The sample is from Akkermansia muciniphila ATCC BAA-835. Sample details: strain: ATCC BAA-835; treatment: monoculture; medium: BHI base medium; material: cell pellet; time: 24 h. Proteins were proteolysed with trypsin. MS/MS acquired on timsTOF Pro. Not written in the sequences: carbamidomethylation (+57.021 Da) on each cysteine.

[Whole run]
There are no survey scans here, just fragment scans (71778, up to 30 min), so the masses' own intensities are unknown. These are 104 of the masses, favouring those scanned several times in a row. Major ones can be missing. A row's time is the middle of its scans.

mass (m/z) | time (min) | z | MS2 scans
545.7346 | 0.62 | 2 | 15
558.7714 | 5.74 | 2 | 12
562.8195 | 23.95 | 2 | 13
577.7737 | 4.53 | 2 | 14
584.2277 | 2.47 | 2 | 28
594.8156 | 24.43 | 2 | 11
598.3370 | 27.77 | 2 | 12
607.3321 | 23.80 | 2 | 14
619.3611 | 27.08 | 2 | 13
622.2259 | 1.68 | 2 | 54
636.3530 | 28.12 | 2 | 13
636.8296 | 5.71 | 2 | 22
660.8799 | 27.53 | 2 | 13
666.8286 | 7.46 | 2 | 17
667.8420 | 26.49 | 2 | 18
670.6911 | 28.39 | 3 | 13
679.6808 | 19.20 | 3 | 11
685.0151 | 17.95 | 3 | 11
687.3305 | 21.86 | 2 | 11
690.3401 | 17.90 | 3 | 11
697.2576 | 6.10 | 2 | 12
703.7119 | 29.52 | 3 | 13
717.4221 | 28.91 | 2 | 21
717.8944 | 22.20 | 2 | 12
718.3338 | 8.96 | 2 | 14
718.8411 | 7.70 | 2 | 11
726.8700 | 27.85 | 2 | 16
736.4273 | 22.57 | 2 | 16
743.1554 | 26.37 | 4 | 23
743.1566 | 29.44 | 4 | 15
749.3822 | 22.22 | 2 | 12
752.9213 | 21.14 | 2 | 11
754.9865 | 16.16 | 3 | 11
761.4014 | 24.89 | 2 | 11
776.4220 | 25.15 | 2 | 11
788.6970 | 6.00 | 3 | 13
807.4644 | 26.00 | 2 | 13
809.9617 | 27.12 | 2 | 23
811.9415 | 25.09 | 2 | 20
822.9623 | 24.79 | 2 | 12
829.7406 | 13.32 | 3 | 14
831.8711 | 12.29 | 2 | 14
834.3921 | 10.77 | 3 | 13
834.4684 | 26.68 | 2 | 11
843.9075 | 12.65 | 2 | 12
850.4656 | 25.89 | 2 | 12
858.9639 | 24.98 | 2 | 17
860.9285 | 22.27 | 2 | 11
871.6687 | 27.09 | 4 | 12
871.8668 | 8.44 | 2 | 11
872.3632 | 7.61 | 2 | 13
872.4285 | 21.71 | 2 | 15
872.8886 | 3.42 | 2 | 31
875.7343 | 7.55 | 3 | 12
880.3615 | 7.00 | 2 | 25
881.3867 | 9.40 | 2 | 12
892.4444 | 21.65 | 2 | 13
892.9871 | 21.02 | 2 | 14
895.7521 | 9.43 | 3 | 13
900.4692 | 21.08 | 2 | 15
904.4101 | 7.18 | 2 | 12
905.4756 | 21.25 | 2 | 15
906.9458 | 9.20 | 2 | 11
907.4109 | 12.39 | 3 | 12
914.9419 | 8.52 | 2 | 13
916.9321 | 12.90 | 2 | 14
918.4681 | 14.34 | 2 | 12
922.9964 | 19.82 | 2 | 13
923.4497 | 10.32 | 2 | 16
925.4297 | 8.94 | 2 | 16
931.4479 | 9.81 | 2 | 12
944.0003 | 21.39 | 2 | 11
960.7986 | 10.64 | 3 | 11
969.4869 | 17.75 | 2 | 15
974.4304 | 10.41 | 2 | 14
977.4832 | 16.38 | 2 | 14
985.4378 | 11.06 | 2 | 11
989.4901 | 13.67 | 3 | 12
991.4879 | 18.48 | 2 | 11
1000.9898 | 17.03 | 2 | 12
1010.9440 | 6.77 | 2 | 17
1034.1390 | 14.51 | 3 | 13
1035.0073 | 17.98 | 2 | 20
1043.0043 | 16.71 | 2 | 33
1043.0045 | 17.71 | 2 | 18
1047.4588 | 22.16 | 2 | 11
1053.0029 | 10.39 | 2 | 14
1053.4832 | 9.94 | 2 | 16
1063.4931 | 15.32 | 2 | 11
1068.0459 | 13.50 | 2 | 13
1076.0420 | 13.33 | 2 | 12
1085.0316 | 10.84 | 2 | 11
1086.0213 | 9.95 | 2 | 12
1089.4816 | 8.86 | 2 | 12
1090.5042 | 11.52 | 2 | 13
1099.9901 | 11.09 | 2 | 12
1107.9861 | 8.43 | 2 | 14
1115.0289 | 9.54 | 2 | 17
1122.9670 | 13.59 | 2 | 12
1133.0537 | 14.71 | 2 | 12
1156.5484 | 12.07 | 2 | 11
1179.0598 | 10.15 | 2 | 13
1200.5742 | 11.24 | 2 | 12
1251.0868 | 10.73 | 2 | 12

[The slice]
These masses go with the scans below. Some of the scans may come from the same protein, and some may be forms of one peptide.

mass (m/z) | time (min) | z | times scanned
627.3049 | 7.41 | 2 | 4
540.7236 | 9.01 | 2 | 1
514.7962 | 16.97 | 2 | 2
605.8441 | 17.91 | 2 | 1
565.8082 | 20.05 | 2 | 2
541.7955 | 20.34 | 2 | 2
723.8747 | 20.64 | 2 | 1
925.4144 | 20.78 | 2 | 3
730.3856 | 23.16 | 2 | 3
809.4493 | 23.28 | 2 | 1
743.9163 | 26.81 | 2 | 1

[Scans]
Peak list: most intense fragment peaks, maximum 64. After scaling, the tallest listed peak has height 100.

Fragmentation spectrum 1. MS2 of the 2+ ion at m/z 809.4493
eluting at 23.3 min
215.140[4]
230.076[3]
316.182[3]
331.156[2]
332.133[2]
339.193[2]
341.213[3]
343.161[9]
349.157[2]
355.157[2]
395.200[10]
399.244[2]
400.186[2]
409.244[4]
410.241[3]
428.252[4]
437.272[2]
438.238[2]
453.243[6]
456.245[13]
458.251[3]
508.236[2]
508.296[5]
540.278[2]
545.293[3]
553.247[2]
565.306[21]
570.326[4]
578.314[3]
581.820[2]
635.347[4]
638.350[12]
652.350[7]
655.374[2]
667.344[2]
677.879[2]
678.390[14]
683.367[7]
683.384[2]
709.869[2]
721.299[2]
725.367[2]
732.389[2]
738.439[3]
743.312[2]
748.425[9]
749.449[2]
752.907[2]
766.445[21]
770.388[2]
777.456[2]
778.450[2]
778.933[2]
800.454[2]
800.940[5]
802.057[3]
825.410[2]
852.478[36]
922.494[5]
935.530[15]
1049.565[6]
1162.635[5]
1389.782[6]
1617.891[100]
Peaks accounted for:
  395.200 y3 +GYR
  508.296 y4 +L
  565.306 y5 +G
  678.390 y6 +L
  777.456 y7 +V
  935.530 y9 +GT
  1049.565 y10 +N
  1162.635 y11 +L
  581.820 y11(2+)
  1389.782 y14 +GGL
  752.907 y15(2+) +D
  343.161 b4
  456.245 b5 +L
  683.367 b7 +LN
  438.238 b5-H2O
  922.494 b10-H2O
  655.374 a7
  800.454 p-H2O(2+)
  800.940 p-NH3(2+)
  1617.891 p
  230.076 int. DGG
Suggested sequence: IDGGLLNGTVLGLGYR, probability 0.99

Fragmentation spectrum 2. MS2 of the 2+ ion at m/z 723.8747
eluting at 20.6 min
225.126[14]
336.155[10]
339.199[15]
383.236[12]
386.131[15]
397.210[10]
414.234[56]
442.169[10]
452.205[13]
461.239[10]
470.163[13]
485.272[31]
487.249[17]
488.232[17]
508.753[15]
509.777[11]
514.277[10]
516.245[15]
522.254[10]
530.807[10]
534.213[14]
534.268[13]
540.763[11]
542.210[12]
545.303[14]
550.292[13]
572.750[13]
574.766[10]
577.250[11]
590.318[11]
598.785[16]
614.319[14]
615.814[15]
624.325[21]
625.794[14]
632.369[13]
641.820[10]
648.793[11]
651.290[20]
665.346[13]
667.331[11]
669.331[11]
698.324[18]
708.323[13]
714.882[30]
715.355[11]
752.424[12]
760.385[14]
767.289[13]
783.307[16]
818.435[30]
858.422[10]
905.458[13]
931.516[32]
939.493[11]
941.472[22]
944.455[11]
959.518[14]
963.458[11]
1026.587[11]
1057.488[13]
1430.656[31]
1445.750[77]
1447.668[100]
Peaks accounted for:
  414.234 y4
  485.272 y5 +A
  959.518 y9
  488.232 b5
  397.210 y4-NH3
Suggested sequence: TTGEVYPTIAPNAL, probability 0.85; or none of these, probability 0.15

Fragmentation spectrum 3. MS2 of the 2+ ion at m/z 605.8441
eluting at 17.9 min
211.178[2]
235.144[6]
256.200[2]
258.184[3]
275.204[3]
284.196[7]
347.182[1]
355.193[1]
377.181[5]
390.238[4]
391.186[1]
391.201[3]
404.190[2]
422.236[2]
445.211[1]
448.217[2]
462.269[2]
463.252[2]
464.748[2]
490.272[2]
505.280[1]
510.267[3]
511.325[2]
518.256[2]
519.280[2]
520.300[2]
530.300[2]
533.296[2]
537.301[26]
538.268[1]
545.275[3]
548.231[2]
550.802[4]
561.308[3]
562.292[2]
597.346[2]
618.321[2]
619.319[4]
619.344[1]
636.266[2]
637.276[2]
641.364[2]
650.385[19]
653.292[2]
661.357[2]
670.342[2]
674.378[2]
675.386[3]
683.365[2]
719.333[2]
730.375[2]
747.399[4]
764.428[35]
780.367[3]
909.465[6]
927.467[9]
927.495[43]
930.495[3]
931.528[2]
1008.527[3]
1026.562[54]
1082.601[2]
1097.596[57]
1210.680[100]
Peaks accounted for:
  275.204 y2 +KK
  390.238 y3 +D
  537.301 y4 +F
  650.385 y5 +I
  764.428 y6 +N
  927.495 y7 +Y
  1026.562 y8 +V
  1097.596 y9 +A
  284.196 b3 +LAV
  561.308 b5 +YN
  674.378 b6 +I
  258.184 y2-NH3
  747.399 y6-NH3
  256.200 a3
  1210.680 p
  377.181 int. VYN
  448.217 int. AVYN
  538.268 int. YNIF
Suggested sequence: LAVYNIFDKK, probability 0.99

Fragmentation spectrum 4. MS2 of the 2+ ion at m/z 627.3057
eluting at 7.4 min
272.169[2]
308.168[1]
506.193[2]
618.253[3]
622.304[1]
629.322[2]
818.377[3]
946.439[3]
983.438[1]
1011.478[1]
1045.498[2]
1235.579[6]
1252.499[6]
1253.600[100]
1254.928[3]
Peaks accounted for:
  272.169 y2 +PR
  818.377 y7
  946.439 y8 +Q
  1045.498 y9 +V
  308.168 b3 +HAV
  1253.600 p
Suggested sequence: HAVQCTVGEPR, probability 0.90

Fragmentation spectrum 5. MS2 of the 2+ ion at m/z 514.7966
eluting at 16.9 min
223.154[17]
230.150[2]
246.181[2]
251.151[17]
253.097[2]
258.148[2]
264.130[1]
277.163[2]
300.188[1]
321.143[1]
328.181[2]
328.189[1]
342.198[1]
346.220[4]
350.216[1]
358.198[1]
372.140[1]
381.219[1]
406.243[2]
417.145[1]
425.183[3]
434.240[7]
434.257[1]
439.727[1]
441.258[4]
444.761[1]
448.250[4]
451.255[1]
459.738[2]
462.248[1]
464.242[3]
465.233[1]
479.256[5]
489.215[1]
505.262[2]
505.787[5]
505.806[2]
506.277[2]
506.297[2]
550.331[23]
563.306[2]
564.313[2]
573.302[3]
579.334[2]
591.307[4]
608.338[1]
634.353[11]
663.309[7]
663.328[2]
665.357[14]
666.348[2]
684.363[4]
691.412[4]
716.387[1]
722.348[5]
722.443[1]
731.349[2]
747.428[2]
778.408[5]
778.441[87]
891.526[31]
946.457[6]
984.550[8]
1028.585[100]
Peaks accounted for:
  550.331 y4
  665.357 y5 +D
  778.441 y6 +L
  891.526 y7 +I
  251.151 b2 +HI
  479.256 b4 +LD
  691.412 b6 +VL
  434.240 y3-NH3
  346.220 b3-H2O
  223.154 a2
  505.787 p-H2O(2+)
  506.277 p-NH3(2+)
  1028.585 p
  342.198 int. ILD
Suggested sequence: HILDVLYR, probability 0.99

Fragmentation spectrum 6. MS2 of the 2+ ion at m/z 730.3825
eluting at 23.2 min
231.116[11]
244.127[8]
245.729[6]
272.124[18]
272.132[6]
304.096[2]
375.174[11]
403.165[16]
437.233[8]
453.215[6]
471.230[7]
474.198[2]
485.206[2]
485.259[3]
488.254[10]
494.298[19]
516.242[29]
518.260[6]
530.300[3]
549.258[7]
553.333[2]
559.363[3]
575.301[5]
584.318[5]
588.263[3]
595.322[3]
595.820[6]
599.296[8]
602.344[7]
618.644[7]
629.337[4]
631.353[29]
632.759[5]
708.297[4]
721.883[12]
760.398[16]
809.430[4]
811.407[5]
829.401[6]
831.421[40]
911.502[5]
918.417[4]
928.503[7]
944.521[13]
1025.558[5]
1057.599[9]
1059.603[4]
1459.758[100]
Peaks accounted for:
  494.298 y4
  631.353 y5 +H
  760.398 y6 +E
  831.421 y7 +A
  944.521 y8 +L
  1057.599 y9 +L
  272.124 b3 +GDV
  403.165 b4 +M
  516.242 b5 +L
  629.337 b6 +L
  829.401 b8 +AE
  811.407 b8-H2O
  244.127 a3
  488.254 a5
  721.883 p-NH3(2+)
  1459.758 p
  231.116 int. VM
Suggested sequence: GDVMLLAEHFLSK, probability 0.99

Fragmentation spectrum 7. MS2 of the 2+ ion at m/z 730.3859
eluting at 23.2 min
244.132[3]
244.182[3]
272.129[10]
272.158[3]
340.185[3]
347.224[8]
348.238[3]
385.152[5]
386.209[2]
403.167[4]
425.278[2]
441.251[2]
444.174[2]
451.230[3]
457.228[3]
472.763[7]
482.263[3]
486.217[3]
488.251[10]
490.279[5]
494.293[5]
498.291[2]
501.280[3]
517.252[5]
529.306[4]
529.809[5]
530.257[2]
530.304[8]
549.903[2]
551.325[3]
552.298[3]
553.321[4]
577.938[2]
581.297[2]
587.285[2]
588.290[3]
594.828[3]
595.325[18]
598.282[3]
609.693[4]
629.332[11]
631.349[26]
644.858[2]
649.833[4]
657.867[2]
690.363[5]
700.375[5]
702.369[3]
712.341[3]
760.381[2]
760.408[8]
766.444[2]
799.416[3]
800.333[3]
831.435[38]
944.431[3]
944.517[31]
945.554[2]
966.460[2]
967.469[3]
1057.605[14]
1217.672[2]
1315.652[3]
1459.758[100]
Same precursor as scan 6 and at about the same time. Shared peaks include that scan's b4, b6, y4, y5, y6, y7, y8 and y9.
Peaks accounted for:
  347.224 y3 +LSK
  494.293 y4 +F
  631.349 y5 +H
  760.408 y6 +E
  831.435 y7 +A
  944.517 y8 +L
  472.763 y8(2+)
  1057.605 y9 +L
  529.306 y9(2+)
  594.828 y10(2+) +M
  272.129 b3 +GDV
  403.167 b4 +M
  629.332 b6 +LL
  700.375 b7 +A
  966.460 b9 +EH
  385.152 b4-H2O
  244.132 a3
  1459.758 p
  451.230 int. LAEH
Suggested sequence: GDVMLLAEHFLSK, probability 0.99

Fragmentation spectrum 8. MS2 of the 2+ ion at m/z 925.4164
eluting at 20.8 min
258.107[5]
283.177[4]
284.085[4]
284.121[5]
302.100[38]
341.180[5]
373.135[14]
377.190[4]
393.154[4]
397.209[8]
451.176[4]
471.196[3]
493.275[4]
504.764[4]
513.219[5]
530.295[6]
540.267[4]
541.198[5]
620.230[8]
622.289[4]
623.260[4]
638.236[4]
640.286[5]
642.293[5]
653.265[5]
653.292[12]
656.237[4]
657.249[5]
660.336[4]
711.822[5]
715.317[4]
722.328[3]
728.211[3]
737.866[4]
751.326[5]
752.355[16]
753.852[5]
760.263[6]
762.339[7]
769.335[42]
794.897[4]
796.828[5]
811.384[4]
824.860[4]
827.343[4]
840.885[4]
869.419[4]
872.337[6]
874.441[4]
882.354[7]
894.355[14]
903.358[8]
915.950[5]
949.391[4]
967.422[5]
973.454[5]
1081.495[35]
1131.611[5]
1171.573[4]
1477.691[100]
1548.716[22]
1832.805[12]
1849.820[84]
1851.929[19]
Peaks accounted for:
  653.292 y5
  752.355 y6 +V
  1081.495 y9 +PTM
  1477.691 y13
  1548.716 y14 +A
  302.100 b3 +DGE
  373.135 b4 +A
  769.335 b8
  967.422 b10 +PT
  284.085 b3-H2O
  638.236 b7-H2O
  751.326 b8-H2O
  1849.820 p
  258.107 int. GEA
  284.121 int. PAD
  397.209 int. PADL
Suggested sequence: DGEAPADLPTMVDSFER, probability 0.90

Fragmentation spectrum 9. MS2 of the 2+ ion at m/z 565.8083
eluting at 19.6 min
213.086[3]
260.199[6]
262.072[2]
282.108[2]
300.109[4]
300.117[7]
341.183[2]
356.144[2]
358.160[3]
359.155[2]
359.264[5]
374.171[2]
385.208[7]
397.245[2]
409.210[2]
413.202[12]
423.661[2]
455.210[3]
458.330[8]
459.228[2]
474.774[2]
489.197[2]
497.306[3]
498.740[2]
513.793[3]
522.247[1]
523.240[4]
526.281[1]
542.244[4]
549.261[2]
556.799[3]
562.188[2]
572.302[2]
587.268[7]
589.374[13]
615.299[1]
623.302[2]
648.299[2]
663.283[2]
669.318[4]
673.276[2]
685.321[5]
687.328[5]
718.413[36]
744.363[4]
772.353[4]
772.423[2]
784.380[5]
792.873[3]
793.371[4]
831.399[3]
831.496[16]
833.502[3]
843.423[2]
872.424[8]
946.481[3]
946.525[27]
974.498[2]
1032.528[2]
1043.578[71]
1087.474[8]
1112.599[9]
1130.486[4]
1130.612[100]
Peaks accounted for:
  260.199 y2 +LK
  359.264 y3 +V
  458.330 y4 +V
  589.374 y5 +M
  718.413 y6 +E
  831.496 y7 +L
  946.525 y8 +D
  1043.578 y9 +P
  300.117 b3 +SPD
  413.202 b4 +L
  542.244 b5 +E
  772.353 b7 +MV
  282.108 b3-H2O
  385.208 a4
  556.799 p-H2O(2+)
  1130.612 p
  213.086 int. PD
  358.160 int. DLE
  374.171 int. LEM
  455.210 int. PDLE
  459.228 int. EMVV
  489.197 int. DLEM
  685.321 int. PDLEMV
Suggested sequence: SPDLEMVVLK, probability 0.99

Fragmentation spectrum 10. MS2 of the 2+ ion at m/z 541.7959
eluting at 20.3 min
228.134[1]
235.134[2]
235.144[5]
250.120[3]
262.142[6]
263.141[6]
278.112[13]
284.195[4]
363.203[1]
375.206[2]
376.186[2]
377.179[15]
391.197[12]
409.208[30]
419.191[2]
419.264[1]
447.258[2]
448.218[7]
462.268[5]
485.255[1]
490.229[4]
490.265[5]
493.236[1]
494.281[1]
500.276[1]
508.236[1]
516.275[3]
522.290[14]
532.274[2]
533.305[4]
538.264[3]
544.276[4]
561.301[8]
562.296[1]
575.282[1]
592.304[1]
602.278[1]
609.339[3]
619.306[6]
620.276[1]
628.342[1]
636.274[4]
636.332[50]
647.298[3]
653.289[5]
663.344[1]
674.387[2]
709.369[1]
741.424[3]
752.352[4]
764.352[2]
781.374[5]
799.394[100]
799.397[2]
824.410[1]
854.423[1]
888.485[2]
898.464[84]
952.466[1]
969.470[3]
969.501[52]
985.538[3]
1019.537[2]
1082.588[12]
Against scan 3, this peptide measures about 128.10 Da lighter. Recurring here: scan 3's b3, b5 and b6. Shifted by that mass: scan 3's y3 to 262.142 (y2 here), y4 to 409.208 (y3 here), y5 to 522.290 (y4 here), y6 to 636.332 (y5 here), y7 to 799.397 (y6 here).
Peaks accounted for:
  262.142 y2 +DK
  409.208 y3 +F
  522.290 y4 +I
  636.332 y5 +N
  799.397 y6 +Y
  898.464 y7 +V
  969.501 y8 +A
  485.255 y8(2+)
  284.195 b3 +LAV
  447.258 b4 +Y
  561.301 b5 +N
  674.387 b6 +I
  391.197 y3-H2O
  619.306 y5-NH3
  952.466 y8-NH3
  544.276 b5-NH3
  419.264 a4
  533.305 a5
  1082.588 p
  228.134 int. NI
  235.144 int. VY-CO
  263.141 int. VY
  278.112 int. YN
  376.186 int. IFD
  377.179 int. VYN
  448.218 int. AVYN
  490.229 int. NIFD
  490.265 int. VYNI
  538.264 int. YNIF
Suggested sequence: LAVYNIFDK, probability 0.99

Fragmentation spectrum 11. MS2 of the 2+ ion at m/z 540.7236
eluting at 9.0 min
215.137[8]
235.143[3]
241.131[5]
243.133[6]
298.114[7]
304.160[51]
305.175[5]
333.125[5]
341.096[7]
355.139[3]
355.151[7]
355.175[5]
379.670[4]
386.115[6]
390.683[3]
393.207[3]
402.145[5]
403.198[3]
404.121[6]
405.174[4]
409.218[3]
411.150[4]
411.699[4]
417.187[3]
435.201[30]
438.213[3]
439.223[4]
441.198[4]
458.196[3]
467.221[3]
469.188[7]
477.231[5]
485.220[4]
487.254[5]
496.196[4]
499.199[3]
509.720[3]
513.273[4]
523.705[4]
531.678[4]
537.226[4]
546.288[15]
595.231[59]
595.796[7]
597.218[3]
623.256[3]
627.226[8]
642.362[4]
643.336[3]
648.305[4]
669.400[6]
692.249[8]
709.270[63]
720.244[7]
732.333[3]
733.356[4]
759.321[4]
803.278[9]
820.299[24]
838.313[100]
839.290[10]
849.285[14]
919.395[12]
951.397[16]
Peaks accounted for:
  304.160 y2 +ER
  435.201 y3 +M
  595.231 y4 +C
  298.114 y4(2+)
  709.270 y5 +N
  355.139 y5(2+)
  838.313 y6 +E
  951.397 y7 +L
  243.133 b2 +EL
  417.187 y3-H2O
  692.249 y5-NH3
  820.299 y6-H2O
  411.150 y6-NH3(2+)
  469.188 b4-NH3
  215.137 a2
  404.121 int. ENC
Suggested sequence: ELENCMER, probability 0.99

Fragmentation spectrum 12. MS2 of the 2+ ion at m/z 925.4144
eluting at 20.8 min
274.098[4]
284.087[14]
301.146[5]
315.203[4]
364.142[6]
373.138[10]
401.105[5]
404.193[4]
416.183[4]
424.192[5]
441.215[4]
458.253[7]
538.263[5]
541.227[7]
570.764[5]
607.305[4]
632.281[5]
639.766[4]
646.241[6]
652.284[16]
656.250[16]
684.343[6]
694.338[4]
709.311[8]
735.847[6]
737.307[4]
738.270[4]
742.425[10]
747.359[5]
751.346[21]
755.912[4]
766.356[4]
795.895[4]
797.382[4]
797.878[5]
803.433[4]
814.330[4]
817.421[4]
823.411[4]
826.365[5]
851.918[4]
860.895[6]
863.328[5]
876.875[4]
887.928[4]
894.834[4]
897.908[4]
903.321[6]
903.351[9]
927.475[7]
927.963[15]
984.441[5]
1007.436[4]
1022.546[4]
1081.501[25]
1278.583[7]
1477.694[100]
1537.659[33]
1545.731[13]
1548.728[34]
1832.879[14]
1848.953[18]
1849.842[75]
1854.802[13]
The same precursor as scan 8 and at about the same time. The peaks in common include that scan's b4, y9, y13 and y14.
Peaks accounted for:
  538.263 y4
  984.441 y8
  1081.501 y9 +P
  1477.694 y13
  1548.728 y14 +A
  373.138 b4
  541.227 b6 +PA
  656.250 b7 +D
  766.356 y14-NH3(2+)
  284.087 b3-H2O
  274.098 a3
Suggested sequence: DGEAPADLPTMVDSFER, probability 0.90

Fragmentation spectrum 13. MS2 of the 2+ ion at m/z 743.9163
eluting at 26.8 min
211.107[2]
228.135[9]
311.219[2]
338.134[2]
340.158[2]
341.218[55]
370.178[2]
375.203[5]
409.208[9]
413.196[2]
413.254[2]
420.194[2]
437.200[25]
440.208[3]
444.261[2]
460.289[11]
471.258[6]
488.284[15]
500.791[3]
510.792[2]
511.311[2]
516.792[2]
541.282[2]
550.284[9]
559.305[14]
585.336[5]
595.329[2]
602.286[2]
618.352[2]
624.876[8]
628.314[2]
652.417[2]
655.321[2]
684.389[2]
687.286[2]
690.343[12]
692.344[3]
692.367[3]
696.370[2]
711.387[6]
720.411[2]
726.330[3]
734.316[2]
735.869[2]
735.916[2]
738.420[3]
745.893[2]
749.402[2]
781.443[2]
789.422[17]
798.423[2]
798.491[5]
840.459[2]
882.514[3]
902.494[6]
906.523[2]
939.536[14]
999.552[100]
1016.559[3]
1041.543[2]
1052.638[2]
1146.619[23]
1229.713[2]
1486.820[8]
Peaks accounted for:
  559.305 y5
  690.343 y6 +M
  789.422 y7 +V
  902.494 y8 +I
  999.552 y9 +P
  1146.619 y10 +F
  228.135 b2 +LN
  341.218 b3 +I
  488.284 b4 +F
  585.336 b5 +P
  211.107 b2-NH3
  471.258 b4-NH3
  460.289 a4
  1486.820 p
  375.203 int. NIF
Suggested sequence: LNIFPIVMPDLSK, probability 0.98

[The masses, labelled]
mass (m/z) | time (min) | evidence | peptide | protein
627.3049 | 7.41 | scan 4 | HAVQCTVGEPR | TonB-dependent receptor (B2UMW9)
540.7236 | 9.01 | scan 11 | ELENCMER | Transcriptional regulator, NifA subfamily, Fis Family (B2UMZ9)
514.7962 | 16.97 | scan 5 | HILDVLYR | Transcriptional regulator, NifA subfamily, Fis Family (B2UMZ9)
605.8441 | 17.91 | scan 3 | LAVYNIFDKK | TonB-dependent receptor (B2UMW9)
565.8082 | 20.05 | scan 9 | SPDLEMVVLK | Transcriptional regulator, NifA subfamily, Fis Family (B2UMZ9)
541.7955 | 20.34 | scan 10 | LAVYNIFDK | TonB-dependent receptor (B2UMW9)
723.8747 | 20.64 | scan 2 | TTGEVYPTIAPNAL | TonB-dependent receptor (B2UMW9)
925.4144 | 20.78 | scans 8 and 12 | DGEAPADLPTMVDSFER | Transcriptional regulator, NifA subfamily, Fis Family (B2UMZ9)
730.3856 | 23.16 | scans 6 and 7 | GDVMLLAEHFLSK | Transcriptional regulator, NifA subfamily, Fis Family (B2UMZ9)
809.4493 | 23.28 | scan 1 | IDGGLLNGTVLGLGYR | TonB-dependent receptor (B2UMW9)
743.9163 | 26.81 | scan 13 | LNIFPIVMPDLSK | Transcriptional regulator, NifA subfamily, Fis Family (B2UMZ9)

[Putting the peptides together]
- Scans 1, 2, 3, 4 and 10: 5 peptides of TonB-dependent receptor (Amuc_0336, B2UMW9). These scans cover residues 621-634, 642-657, 704-713 and 720-730 of its 740 residues.
- Scans 5, 6, 7, 8, 9, 11, 12 and 13: 6 peptides of Transcriptional regulator, NifA subfamily, Fis Family (Amuc_0366, B2UMZ9). These scans cover residues 7-16, 34-41, 356-368, 371-383, 414-421 and 452-468 of its 508 residues.